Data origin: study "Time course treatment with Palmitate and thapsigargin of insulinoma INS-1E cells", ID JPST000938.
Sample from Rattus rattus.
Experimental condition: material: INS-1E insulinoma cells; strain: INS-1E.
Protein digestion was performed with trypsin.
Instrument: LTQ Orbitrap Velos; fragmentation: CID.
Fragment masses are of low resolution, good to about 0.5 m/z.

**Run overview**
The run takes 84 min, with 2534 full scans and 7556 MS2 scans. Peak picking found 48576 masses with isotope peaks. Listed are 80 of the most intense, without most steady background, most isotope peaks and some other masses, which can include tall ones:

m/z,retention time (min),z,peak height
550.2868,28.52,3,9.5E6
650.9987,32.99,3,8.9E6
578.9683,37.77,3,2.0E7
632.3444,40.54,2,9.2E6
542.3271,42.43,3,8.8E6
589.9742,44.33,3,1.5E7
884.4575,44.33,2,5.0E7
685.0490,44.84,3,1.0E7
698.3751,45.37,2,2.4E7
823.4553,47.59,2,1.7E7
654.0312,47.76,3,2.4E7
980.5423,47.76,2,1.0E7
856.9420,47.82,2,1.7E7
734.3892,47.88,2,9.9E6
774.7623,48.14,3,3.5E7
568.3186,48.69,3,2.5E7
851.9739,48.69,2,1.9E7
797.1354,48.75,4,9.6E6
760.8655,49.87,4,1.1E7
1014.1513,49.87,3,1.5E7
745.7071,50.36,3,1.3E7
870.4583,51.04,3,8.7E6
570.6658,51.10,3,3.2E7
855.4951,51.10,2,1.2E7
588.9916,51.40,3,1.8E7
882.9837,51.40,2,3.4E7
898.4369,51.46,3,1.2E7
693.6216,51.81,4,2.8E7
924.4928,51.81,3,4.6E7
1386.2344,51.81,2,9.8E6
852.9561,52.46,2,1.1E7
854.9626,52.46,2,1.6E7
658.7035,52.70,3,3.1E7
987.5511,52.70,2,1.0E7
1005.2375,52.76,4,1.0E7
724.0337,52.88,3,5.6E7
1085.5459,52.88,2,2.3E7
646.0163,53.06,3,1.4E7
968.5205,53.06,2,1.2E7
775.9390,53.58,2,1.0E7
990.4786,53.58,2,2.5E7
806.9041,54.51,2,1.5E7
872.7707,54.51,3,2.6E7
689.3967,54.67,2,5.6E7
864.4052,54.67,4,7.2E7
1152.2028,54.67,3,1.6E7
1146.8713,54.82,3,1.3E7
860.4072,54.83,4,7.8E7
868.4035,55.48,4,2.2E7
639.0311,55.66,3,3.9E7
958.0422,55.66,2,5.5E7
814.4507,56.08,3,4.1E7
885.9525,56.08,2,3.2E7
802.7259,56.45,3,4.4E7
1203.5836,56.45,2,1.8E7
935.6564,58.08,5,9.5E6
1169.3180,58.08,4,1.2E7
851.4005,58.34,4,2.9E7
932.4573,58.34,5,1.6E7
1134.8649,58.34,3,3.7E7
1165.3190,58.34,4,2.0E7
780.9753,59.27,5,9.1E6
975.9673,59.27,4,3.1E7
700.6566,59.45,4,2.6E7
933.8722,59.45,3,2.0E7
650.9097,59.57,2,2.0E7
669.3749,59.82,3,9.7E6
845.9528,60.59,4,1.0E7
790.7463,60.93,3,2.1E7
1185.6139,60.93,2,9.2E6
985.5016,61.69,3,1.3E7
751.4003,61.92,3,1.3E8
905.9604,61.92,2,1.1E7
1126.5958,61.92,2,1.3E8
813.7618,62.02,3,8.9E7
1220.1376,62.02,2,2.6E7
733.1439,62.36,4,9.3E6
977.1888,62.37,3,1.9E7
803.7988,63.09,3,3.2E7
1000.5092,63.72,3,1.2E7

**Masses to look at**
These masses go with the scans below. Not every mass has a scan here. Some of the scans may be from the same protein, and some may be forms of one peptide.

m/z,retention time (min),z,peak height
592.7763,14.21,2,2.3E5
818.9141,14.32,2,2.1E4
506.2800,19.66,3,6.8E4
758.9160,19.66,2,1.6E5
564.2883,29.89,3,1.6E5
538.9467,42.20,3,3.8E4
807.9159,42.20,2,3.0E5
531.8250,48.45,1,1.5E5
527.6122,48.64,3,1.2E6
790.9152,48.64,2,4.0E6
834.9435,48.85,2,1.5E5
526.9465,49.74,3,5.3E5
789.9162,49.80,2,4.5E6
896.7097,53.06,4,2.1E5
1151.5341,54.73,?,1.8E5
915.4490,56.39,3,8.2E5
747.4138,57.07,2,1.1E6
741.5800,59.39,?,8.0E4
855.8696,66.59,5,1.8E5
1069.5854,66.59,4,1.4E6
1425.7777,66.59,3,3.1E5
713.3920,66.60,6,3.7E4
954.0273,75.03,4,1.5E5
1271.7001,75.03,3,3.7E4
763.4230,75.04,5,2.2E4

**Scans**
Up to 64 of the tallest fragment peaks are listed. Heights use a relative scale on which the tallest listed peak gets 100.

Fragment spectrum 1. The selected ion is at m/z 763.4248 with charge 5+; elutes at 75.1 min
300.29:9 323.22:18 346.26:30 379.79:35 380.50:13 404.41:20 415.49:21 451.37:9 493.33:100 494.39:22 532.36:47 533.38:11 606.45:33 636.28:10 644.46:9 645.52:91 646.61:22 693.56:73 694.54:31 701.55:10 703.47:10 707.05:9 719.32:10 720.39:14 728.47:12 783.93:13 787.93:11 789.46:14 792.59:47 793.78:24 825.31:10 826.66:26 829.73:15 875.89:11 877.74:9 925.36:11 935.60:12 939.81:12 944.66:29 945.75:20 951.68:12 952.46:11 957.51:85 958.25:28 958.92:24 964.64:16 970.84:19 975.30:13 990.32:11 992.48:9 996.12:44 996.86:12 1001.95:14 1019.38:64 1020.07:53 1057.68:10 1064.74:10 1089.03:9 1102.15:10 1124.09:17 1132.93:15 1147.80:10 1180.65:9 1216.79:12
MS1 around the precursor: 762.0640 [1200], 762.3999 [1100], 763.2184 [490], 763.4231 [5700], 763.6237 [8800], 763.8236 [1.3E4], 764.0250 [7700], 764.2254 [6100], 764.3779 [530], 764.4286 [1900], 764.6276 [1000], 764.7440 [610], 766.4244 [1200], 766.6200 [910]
Plausible peptides:
1. [iTRAQ8plex]-VQLLADPTGAFGK[iTRAQ8plex]ETDLLLDDSLVSLFGNR (confidence 0.90)
Source protein: Peroxiredoxin-5, mitochondrial (Prdx5, Q9R063, Rattus norvegicus)
Fragment assignments:
346.26,y3
404.41,b1
493.33,y4
494.39,y4 iso1
532.36,b2
533.38,b2 iso1
606.45,y5
645.52,b3
646.61,b3 iso1
693.56,y6
694.54,y6 iso1
792.59,y7
793.78,y7 iso1
944.66,b6
945.75,b6 iso1
957.51,y24+++
1019.38,y26+++

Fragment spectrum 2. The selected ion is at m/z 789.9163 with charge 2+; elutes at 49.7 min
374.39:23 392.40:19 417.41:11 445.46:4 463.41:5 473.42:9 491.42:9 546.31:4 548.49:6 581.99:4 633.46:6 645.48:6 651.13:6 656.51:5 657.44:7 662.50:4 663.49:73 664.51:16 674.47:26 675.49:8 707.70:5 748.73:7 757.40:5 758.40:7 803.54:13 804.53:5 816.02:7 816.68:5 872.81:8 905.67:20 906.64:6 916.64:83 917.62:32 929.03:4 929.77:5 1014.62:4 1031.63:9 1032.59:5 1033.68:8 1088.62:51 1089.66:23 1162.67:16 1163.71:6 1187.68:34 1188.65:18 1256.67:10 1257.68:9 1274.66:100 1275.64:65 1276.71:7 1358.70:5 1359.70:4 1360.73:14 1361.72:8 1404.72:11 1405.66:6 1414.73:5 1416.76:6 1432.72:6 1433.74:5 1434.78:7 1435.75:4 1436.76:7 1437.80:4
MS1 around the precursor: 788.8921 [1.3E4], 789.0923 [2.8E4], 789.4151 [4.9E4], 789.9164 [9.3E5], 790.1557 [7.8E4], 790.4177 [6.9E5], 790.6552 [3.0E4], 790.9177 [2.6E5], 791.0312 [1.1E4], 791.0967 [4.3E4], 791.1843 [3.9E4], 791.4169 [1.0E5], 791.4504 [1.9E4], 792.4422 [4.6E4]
Plausible peptides:
1. [iTRAQ8plex]-SVGDIEQELER (confidence 0.99)
Source protein: Breakpoint cluster region protein (Bcr, F1LXF1, Rattus norvegicus)
Fragment assignments:
392.40,b1
417.41,y3
463.41,a2
473.42,b2-H2O
491.42,b2
546.31,y4
548.49,b3
645.48,b4-H2O
656.51,y5-H2O
657.44,y5-NH3
663.49,b4
664.51,b4 iso1
674.47,y5
675.49,y5 iso1
803.54,y6
804.53,y6 iso1
905.67,b6
906.64,b6 iso1
916.64,y7
917.62,y7 iso1
1014.62,y8-NH3
1031.63,y8
1032.59,y8 iso1
1033.68,b7
1088.62,y9
1089.66,y9 iso1
1162.67,b8
1163.71,b8 iso1
1187.68,y10
1188.65,y10 iso1
1404.72,b10
1405.66,b10 iso1

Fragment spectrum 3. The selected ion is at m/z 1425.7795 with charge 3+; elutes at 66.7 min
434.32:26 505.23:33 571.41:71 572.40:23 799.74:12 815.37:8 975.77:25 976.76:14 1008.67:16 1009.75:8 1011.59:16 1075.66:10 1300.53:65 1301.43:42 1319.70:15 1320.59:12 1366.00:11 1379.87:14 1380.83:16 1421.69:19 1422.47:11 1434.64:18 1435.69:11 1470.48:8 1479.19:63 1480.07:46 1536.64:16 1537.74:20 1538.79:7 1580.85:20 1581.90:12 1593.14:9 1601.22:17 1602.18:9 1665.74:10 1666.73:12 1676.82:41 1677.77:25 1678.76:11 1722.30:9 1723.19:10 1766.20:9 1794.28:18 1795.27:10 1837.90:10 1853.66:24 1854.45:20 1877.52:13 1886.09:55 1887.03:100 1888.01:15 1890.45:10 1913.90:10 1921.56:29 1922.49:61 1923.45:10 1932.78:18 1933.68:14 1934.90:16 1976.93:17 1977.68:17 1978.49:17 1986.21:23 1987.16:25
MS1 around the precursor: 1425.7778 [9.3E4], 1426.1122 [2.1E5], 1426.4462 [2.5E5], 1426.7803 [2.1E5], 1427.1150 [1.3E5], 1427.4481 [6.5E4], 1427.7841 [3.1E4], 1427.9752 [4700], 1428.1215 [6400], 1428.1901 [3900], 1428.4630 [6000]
Plausible peptides:
1. [iTRAQ8plex]-EAPSGSLEEDDLEPLALALAPALAPAPAPRPPQDLIGLR (confidence 0.90)
Source protein: Symplekin scaffold protein (Sympk, A0A0G2K1E5, Rattus norvegicus)
Fragment assignments:
434.32,b1
505.23,b2
571.41,y5
572.40,y5 iso1
799.74,y15++
815.37,b6-H2O
975.77,y19++
1008.67,y9
1009.75,y9 iso1
1011.59,y20++
1075.66,b8
1300.53,y26++
1319.70,b10
1320.59,b10 iso1
1421.69,y28++
1434.64,b11
1435.69,b11 iso1
1479.19,y29++
1536.64,y30++
1580.85,y15-NH3
1581.90,y15-NH3 iso1
1601.22,y31++
1665.74,y32++
1676.82,b13
1677.77,b13 iso1
1722.30,y33++ or b32-H2O++
1794.28,y35++
1837.90,y36++
1886.09,y37++
1887.03,b15
1888.01,b15 iso1
1921.56,y38++

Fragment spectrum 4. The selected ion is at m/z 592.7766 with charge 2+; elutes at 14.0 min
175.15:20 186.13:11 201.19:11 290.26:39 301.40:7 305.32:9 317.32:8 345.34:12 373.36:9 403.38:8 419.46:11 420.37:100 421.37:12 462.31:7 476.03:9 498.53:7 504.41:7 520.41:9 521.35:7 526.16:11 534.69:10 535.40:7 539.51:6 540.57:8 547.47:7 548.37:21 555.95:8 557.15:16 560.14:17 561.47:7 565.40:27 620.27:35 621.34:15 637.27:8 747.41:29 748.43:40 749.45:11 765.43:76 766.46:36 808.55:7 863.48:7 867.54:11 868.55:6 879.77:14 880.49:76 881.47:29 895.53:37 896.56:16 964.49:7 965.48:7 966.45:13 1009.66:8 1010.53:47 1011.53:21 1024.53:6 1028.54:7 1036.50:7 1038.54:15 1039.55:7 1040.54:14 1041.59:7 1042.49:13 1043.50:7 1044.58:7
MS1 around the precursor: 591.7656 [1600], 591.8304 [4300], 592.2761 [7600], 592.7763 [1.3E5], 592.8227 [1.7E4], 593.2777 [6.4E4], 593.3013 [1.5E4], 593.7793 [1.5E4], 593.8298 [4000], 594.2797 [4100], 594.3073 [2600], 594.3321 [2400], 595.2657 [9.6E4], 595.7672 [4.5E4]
Plausible peptides: none found

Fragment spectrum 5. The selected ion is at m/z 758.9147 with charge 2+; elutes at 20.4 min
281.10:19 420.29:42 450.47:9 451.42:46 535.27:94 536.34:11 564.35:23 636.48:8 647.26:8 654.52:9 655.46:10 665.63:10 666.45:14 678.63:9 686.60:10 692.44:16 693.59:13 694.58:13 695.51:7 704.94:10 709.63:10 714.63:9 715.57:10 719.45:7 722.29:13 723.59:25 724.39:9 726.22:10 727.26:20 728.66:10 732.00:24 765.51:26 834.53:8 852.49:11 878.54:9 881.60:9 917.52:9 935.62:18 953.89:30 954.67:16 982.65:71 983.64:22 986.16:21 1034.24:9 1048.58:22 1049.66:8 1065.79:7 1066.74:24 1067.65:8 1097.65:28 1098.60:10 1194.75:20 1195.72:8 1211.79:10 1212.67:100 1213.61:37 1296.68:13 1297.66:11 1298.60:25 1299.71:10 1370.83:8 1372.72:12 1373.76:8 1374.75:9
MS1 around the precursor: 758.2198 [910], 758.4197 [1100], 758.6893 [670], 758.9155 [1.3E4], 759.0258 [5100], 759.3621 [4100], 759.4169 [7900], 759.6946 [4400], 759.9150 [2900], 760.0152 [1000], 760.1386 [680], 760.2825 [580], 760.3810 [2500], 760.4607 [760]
Plausible peptides:
1. [iTRAQ8plex]-DDTESTLK[iTRAQ8plex] (confidence 0.99)
Source protein: Symplekin scaffold protein (Sympk, A0A0G2K1E5, Rattus norvegicus)
Fragment assignments:
420.29,b1
451.42,y1
535.27,b2
536.34,b2 iso1
564.35,y2
636.48,b3
647.26,y3-H2O
665.63,y3
765.51,b4
834.53,b5-H2O
852.49,b5
881.60,y5
935.62,b6-H2O
982.65,y6
983.64,y6 iso1
1048.58,b7-H2O
1049.66,b7-H2O iso1
1066.74,b7
1067.65,b7 iso1
1097.65,y7
1098.60,y7 iso1

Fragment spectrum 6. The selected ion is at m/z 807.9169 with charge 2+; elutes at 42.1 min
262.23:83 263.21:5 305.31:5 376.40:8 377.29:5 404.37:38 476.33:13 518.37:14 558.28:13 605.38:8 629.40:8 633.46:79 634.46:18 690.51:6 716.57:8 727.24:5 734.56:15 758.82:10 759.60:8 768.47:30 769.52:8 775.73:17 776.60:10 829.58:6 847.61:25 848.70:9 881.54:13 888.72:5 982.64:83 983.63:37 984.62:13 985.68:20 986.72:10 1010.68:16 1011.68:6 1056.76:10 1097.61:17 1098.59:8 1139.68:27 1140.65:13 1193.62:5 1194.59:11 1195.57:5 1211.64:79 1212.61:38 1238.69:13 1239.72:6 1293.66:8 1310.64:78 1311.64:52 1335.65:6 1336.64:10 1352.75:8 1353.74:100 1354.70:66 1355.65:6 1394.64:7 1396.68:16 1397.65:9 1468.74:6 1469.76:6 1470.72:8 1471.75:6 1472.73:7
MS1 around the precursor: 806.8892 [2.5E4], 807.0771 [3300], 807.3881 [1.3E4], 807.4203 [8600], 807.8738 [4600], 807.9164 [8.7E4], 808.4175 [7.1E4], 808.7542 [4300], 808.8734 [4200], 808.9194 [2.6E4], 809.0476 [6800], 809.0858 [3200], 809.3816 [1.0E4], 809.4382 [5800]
Plausible peptides:
1. [iTRAQ8plex]-VNDTIYEVDSR (confidence 0.99)
Source protein: Helicase POLQ-like (Helq, A6K5Y2, Rattus norvegicus)
Fragment assignments:
262.23,y2
376.40,a1
377.29,y3
404.37,b1
476.33,y4
518.37,b2
605.38,y5
633.46,b3
634.46,b3 iso1
716.57,b4-H2O
734.56,b4
768.47,y6
769.52,y6 iso1
829.58,b5-H2O
847.61,b5
848.70,b5 iso1
881.54,y7
982.64,y8
983.63,y8 iso1
1010.68,b6
1011.68,b6 iso1
1097.61,y9
1098.59,y9 iso1
1139.68,b7
1140.65,b7 iso1
1193.62,y10-H2O
1194.59,y10-NH3
1195.57,y10-NH3 iso1
1211.64,y10
1212.61,y10 iso1
1238.69,b8
1239.72,b8 iso1
1335.65,b9-H2O
1353.74,b9
1354.70,b9 iso1

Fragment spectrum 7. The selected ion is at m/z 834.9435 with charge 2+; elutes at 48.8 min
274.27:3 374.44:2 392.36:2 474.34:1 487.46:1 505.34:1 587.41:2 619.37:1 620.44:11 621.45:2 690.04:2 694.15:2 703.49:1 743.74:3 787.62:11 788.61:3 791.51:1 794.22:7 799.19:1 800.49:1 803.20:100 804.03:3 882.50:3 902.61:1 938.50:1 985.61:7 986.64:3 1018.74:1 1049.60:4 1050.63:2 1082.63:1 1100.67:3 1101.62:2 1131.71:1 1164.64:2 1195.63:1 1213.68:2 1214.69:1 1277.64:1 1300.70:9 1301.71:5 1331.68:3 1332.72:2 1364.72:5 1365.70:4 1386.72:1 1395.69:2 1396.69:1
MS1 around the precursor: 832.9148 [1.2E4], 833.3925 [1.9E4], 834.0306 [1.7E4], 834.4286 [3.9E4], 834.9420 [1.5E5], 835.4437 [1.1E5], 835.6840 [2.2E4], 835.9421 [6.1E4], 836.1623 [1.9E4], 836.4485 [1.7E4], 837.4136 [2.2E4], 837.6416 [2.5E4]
Plausible peptides:
1. [iTRAQ8plex]-SLDM[Oxidation]DSIIAEVR (confidence 0.99)
Source protein: Keratin, type II cytoskeletal 8 (Krt8, Q10758, Rattus norvegicus) (or a close relative)
Fragment assignments:
274.27,y2
474.34,y4
587.41,y5
620.44,b3
621.45,b3 iso1
787.62,y7
788.61,y7 iso1
882.50,b5
1049.60,y9
1050.63,y9 iso1
1082.63,b7
1395.69,b10
1396.69,b10 iso1

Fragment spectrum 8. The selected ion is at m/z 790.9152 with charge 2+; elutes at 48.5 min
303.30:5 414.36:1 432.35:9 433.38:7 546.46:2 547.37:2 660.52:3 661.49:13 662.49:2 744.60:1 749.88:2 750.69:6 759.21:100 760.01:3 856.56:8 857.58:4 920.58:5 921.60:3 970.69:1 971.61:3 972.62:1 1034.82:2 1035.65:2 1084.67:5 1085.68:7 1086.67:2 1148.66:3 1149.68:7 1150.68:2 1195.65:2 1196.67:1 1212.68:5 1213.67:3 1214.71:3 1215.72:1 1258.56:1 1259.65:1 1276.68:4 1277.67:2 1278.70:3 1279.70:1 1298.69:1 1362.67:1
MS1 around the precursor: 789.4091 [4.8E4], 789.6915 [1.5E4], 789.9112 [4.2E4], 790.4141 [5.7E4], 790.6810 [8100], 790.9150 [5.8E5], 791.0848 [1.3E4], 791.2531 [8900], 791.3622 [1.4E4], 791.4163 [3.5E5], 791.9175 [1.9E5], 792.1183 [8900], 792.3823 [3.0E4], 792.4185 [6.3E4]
Plausible peptides:
1. [iTRAQ8plex]-QLDM[Oxidation]ILDEQR (confidence 0.99)
Source protein: Protein ERGIC-53 (Lman1, Q62902, Rattus norvegicus)
Fragment assignments:
303.30,y2
414.36,y3-H2O
432.35,y3
433.38,b1
546.46,b2
547.37,y4
660.52,y5
661.49,b3
662.49,b3 iso1
920.58,y7
921.60,b5
1034.82,b6
1035.65,y8
1148.66,y9
1149.68,b7
1150.68,b7 iso1
1278.70,b8
1279.70,b8 iso1

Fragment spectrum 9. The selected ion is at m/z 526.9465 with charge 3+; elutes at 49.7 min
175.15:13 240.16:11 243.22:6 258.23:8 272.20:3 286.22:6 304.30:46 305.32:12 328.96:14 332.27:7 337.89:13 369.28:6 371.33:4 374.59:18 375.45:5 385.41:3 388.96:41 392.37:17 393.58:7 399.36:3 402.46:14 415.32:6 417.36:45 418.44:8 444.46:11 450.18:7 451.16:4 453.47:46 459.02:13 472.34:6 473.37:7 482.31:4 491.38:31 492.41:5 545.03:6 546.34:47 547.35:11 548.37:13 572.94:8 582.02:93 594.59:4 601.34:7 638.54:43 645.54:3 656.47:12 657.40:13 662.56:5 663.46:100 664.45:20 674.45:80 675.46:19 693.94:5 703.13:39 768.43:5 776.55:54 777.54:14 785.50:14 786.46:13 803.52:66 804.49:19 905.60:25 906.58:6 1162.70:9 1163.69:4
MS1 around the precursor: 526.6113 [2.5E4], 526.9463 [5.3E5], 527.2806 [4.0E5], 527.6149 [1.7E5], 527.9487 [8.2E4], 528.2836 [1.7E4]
The same neutral mass as scan 2, in a different charge state and at about the same time. The peaks in common include scan 2's b3, b4, b6, b8, y3, y4, y5 and y6.
Plausible peptides:
1. [iTRAQ8plex]-SVGDIEQELER (confidence 0.99)
Source protein: Breakpoint cluster region protein (Bcr, F1LXF1, Rattus norvegicus)
Fragment assignments:
175.15,y1
286.22,y2-H2O
304.30,y2
328.96,y5-H2O++
337.89,y5++
388.96,b5++
392.37,b1
399.36,y3-H2O
402.46,y6++
417.36,y3
418.44,y3 iso1
444.46,b6-H2O++
453.47,b6++
459.02,y7++
473.37,b2-H2O
491.38,b2
492.41,b2 iso1
545.03,y9++
546.34,y4
547.35,y4 iso1
548.37,b3
572.94,b8-H2O++
582.02,b8++
594.59,y10++
638.54,b9++
645.54,b4-H2O
656.47,y5-H2O
657.40,y5-NH3
663.46,b4
664.45,b4 iso1
674.45,y5
675.46,y5 iso1
693.94,b10-H2O++
703.13,b10++
776.55,b5
777.54,b5 iso1
785.50,y6-H2O
803.52,y6
804.49,y6 iso1
905.60,b6
906.58,b6 iso1
1162.70,b8
1163.69,b8 iso1

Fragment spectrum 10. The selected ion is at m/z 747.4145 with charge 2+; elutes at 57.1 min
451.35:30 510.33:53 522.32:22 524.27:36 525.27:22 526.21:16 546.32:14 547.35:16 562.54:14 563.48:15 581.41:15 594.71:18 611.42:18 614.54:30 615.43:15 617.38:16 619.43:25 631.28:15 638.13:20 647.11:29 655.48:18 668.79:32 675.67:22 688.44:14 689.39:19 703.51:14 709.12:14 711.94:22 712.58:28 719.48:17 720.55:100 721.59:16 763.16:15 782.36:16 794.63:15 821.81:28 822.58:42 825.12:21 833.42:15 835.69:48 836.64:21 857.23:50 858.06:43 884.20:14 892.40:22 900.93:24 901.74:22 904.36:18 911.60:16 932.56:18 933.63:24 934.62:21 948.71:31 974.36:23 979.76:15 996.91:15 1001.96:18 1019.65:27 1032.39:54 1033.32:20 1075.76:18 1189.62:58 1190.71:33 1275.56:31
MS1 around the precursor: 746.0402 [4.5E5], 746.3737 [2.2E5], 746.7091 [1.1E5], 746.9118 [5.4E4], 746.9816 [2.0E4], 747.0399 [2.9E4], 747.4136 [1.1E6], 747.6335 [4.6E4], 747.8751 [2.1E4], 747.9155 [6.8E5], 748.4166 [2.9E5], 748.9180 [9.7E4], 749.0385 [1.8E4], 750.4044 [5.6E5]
Plausible peptides:
1. [iTRAQ8plex]-AVAAAGSTSAVER (confidence 0.35)
Source protein: Serine/threonine-protein kinase 35 (Stk35, A6HQ70, Rattus norvegicus), if the peptide is right
Fragment assignments:
510.33,y11++
546.32,b3
617.38,b4
688.44,b5
933.63,b8
948.71,y10
1019.65,y11

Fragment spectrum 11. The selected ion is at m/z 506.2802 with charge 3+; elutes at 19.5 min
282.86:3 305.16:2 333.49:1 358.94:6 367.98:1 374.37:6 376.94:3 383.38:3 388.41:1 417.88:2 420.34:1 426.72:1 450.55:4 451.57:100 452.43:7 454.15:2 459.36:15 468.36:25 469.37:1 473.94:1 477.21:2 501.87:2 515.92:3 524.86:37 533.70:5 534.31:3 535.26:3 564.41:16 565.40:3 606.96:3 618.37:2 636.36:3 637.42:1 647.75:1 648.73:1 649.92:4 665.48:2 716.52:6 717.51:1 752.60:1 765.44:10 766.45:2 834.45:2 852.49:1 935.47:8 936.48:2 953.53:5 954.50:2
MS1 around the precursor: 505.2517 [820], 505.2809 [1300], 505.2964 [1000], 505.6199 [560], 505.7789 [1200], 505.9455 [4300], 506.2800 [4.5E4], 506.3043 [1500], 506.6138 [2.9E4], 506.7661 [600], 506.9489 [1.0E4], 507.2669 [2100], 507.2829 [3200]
Same neutral mass as scan 5, in a different charge state. The peaks in common include scan 5's b3, b4, b5, y1 and y2.
Plausible peptides:
1. [iTRAQ8plex]-DDTESTLK[iTRAQ8plex] (confidence 0.99)
Source protein: Symplekin scaffold protein (Sympk, A0A0G2K1E5, Rattus norvegicus)
Fragment assignments:
282.86,y2++
374.37,b4-H2O++
376.94,y4++
383.38,b4++
417.88,b5-H2O++
451.57,y1
452.43,y1 iso1
468.36,b6-H2O++
524.86,b7-H2O++
564.41,y2
565.40,y2 iso1
618.37,b3-H2O
636.36,b3
637.42,b3 iso1
765.44,b4
766.45,b4 iso1
834.45,b5-H2O
852.49,b5
935.47,b6-H2O
936.48,b6-H2O iso1
953.53,b6
954.50,b6 iso1

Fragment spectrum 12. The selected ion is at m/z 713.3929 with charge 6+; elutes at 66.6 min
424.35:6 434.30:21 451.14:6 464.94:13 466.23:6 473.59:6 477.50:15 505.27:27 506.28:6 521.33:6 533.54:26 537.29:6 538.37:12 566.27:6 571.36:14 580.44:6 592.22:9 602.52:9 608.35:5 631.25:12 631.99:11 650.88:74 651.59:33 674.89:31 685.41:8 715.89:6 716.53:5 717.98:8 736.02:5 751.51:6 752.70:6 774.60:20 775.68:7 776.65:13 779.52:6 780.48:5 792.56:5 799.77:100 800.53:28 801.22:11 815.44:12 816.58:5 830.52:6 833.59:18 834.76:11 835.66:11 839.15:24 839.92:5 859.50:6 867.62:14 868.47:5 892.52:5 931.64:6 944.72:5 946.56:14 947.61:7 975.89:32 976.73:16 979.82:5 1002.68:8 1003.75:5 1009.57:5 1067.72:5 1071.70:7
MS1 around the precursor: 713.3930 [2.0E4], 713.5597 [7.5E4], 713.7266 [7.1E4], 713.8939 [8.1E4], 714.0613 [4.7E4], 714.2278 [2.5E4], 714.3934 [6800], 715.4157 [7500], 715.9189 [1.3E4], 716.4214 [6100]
The same neutral mass as scan 3, at another charge and at about the same time. Shared peaks include that scan's b1, b2, y5, y15++ and y19++.
Plausible peptides:
1. [iTRAQ8plex]-EAPSGSLEEDDLEPLALALAPALAPAPAPRPPQDLIGLR (confidence 0.90)
Source protein: Symplekin scaffold protein (Sympk, A0A0G2K1E5, Rattus norvegicus)
Fragment assignments:
434.30,b1
505.27,b2
506.28,b2 iso1
571.36,y5
602.52,b3
650.88,y19+++
674.89,y20+++
774.60,b12++
799.77,y15++
815.44,b6-H2O
816.58,b6-H2O iso1
833.59,b6
834.76,b6 iso1
839.15,b13++
867.62,y26+++
946.56,b7
947.61,b7 iso1
975.89,y19++

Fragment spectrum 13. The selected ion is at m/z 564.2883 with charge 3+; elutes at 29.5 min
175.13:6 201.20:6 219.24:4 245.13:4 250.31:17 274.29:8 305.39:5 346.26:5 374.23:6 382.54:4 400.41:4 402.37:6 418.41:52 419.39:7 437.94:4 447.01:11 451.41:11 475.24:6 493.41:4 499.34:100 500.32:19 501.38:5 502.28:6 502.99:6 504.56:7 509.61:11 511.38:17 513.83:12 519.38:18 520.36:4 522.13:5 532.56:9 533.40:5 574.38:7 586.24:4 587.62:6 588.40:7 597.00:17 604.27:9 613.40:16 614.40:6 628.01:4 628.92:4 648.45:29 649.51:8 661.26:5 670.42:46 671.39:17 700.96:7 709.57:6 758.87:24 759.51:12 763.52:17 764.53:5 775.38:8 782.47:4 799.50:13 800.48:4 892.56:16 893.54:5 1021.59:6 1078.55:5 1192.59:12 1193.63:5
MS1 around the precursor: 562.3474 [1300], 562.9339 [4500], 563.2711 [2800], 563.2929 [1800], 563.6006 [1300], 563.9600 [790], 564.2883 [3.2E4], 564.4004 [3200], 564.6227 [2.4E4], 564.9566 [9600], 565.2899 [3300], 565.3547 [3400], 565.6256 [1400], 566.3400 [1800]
Plausible peptides:
1. [iTRAQ8plex]-LTEDEEGNPQVR (confidence 0.99)
Source protein: Ac1164 (Pdhx, Q7TQ85, Rattus norvegicus)
Fragment assignments:
175.13,y1
250.31,y4++
274.29,y2
400.41,y7++
402.37,y3
418.41,b1
419.39,b1 iso1
447.01,b5++
499.34,y4
500.32,y4 iso1
511.38,b6++
519.38,b2
520.36,b2 iso1
597.00,b8++
613.40,y5
614.40,y5 iso1
648.45,b3
649.51,b3 iso1
670.42,y6
671.39,y6 iso1
709.57,b10++
758.87,b11++
763.52,b4
764.53,b4 iso1
782.47,y7-NH3
799.50,y7
800.48,y7 iso1
892.56,b5
893.54,b5 iso1
1021.59,b6
1078.55,b7
1192.59,b8
1193.63,b8 iso1

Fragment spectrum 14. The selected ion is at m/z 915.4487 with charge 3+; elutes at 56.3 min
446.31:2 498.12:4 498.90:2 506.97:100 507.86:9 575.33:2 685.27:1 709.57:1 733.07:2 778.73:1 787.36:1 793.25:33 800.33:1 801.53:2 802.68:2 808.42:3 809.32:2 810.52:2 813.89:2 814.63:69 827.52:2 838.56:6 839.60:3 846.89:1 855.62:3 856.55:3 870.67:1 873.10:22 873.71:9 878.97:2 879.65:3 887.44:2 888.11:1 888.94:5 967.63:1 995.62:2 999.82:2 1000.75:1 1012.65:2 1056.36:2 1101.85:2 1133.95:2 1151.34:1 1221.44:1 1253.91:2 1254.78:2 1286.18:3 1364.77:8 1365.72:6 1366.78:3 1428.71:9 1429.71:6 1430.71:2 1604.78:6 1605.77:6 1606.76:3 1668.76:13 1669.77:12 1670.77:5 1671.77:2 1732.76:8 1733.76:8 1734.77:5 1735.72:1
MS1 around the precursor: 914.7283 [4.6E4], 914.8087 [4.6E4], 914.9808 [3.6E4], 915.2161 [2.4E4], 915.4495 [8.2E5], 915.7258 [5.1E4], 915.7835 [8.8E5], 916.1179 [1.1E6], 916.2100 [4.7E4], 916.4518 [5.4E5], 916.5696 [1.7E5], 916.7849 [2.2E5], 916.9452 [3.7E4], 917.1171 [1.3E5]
Plausible peptides:
1. [Acetyl]-M[Oxidation]DPNTIIEALRGTM[Oxidation]DPALREAAER (confidence 0.80)
Source protein: Importin 7 (Predicted), isoform CRA_c (Ipo7, A6I801, Rattus norvegicus), if the peptide is right
Fragment assignments:
446.31,y4
498.12,b4-H2O
506.97,y9++
814.63,b22+++
1732.76,b15
1733.76,b15 iso1

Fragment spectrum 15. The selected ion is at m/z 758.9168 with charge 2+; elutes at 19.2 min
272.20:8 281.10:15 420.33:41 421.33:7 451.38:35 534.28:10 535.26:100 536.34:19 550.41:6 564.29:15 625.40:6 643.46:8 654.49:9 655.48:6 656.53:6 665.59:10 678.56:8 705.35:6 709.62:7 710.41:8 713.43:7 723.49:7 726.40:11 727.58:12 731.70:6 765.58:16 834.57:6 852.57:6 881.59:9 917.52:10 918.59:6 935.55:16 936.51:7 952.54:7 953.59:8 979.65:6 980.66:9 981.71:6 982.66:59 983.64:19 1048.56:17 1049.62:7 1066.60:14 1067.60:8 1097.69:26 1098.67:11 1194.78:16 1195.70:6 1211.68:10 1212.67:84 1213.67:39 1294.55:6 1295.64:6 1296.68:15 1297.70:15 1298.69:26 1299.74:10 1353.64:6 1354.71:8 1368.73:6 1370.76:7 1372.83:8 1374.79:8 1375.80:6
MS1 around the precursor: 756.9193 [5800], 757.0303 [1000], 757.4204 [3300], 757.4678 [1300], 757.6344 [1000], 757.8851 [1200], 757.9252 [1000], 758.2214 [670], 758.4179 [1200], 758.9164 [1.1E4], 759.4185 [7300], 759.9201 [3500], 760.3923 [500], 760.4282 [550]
Same neutral mass as scan 11, at another charge and at about the same time. Recurring here: scan 11's b4, b5, b6 and y1.
Plausible peptides:
1. [iTRAQ8plex]-DDTESTLK[iTRAQ8plex] (confidence 0.99)
Source protein: Symplekin scaffold protein (Sympk, A0A0G2K1E5, Rattus norvegicus)
Fragment assignments:
420.33,b1
421.33,b1 iso1
451.38,y1
535.26,b2
536.34,b2 iso1
665.59,y3
765.58,b4
834.57,b5-H2O
852.57,b5
881.59,y5
935.55,b6-H2O
953.59,b6
982.66,y6
983.64,y6 iso1
1048.56,b7-H2O
1049.62,b7-H2O iso1
1066.60,b7
1067.60,b7 iso1
1097.69,y7
1098.67,y7 iso1

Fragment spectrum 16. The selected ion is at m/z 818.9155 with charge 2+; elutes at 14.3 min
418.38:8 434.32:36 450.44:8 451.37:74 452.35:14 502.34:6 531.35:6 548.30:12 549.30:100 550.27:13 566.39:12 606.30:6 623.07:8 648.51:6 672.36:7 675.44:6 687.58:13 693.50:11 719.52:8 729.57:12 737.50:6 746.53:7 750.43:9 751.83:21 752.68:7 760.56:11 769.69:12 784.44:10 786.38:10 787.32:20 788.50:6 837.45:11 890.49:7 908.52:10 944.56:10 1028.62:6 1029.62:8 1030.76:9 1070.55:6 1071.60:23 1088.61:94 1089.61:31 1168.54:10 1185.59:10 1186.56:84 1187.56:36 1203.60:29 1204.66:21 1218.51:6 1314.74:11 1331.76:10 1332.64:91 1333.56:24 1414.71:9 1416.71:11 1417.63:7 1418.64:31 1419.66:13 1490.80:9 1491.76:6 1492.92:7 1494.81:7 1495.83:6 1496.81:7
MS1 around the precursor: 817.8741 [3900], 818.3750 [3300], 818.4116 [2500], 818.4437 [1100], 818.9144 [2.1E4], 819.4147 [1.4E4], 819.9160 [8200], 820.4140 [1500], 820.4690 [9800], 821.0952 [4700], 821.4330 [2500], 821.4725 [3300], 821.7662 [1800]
Plausible peptides:
1. [iTRAQ8plex]-EDGSGSAYDK[iTRAQ8plex] (confidence 0.99)
Source protein: Ras-related GTP-binding protein (Rragc, A0ABK0LH83, Rattus norvegicus)
Fragment assignments:
434.32,b1
451.37,y1
452.35,y1 iso1
531.35,b2-H2O
548.30,y2-H2O
549.30,b2
550.27,b2 iso1
566.39,y2
606.30,b3
675.44,b4-H2O
693.50,b4
729.57,y3
750.43,b5
837.45,b6
890.49,b7-H2O
908.52,b7
944.56,y6
1070.55,y8-H2O
1071.60,b8 or y8-NH3
1088.61,y8
1089.61,y8 iso1
1168.54,b9-H2O
1185.59,y9-H2O
1186.56,b9
1187.56,b9 iso1
1203.60,y9
1204.66,y9 iso1

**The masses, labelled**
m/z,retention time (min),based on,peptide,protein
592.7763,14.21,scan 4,unknown,-
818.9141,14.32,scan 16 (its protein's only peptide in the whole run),[iTRAQ8plex]-EDGSGSAYDK[iTRAQ8plex],Rragc (rests on one peptide)
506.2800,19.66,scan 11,[iTRAQ8plex]-DDTESTLK[iTRAQ8plex],Sympk
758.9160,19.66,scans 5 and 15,[iTRAQ8plex]-DDTESTLK[iTRAQ8plex],Sympk
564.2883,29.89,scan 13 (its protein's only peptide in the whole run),[iTRAQ8plex]-LTEDEEGNPQVR,Pdhx (rests on one peptide)
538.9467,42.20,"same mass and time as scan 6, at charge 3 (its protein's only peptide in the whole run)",[iTRAQ8plex]-VNDTIYEVDSR,Helq (rests on one peptide)
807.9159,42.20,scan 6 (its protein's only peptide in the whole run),[iTRAQ8plex]-VNDTIYEVDSR,Helq (rests on one peptide)
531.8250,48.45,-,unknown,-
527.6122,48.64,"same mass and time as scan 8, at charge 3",[iTRAQ8plex]-QLDM[Oxidation]ILDEQR,Lman1
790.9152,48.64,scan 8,[iTRAQ8plex]-QLDM[Oxidation]ILDEQR,Lman1
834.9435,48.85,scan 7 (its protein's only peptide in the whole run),[iTRAQ8plex]-SLDM[Oxidation]DSIIAEVR,Krt8 (or a close relative) (rests on one peptide)
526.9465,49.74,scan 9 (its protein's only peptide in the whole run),[iTRAQ8plex]-SVGDIEQELER,Bcr (rests on one peptide)
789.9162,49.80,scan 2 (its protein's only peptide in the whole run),[iTRAQ8plex]-SVGDIEQELER,Bcr (rests on one peptide)
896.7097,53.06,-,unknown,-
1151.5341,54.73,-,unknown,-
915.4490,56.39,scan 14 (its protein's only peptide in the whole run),[Acetyl]-M[Oxidation]DPNTIIEALRGTM[Oxidation]DPALREAAER (uncertain),"Ipo7, if the peptide is right (rests on one peptide)"
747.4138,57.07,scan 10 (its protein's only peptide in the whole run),[iTRAQ8plex]-AVAAAGSTSAVER (only a guess),"Stk35, if the peptide is right (rests on one peptide)"
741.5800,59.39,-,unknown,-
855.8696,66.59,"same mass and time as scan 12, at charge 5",[iTRAQ8plex]-EAPSGSLEEDDLEPLALALAPALAPAPAPRPPQDLIGLR,Sympk
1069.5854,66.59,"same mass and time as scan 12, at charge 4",[iTRAQ8plex]-EAPSGSLEEDDLEPLALALAPALAPAPAPRPPQDLIGLR,Sympk
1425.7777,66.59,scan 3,[iTRAQ8plex]-EAPSGSLEEDDLEPLALALAPALAPAPAPRPPQDLIGLR,Sympk
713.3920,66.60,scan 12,[iTRAQ8plex]-EAPSGSLEEDDLEPLALALAPALAPAPAPRPPQDLIGLR,Sympk
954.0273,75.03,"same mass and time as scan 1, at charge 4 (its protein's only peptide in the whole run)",[iTRAQ8plex]-VQLLADPTGAFGK[iTRAQ8plex]ETDLLLDDSLVSLFGNR,Prdx5 (rests on one peptide)
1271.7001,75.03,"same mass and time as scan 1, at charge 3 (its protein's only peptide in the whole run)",[iTRAQ8plex]-VQLLADPTGAFGK[iTRAQ8plex]ETDLLLDDSLVSLFGNR,Prdx5 (rests on one peptide)
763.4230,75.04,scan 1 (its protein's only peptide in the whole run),[iTRAQ8plex]-VQLLADPTGAFGK[iTRAQ8plex]ETDLLLDDSLVSLFGNR,Prdx5 (rests on one peptide)

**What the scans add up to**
- Scans 3, 5, 11, 12 and 15: 2 peptides of Symplekin scaffold protein (Sympk, A0A0G2K1E5, Rattus norvegicus). These scans cover residues 469-476 and 1228-1266 of its 1398 residues.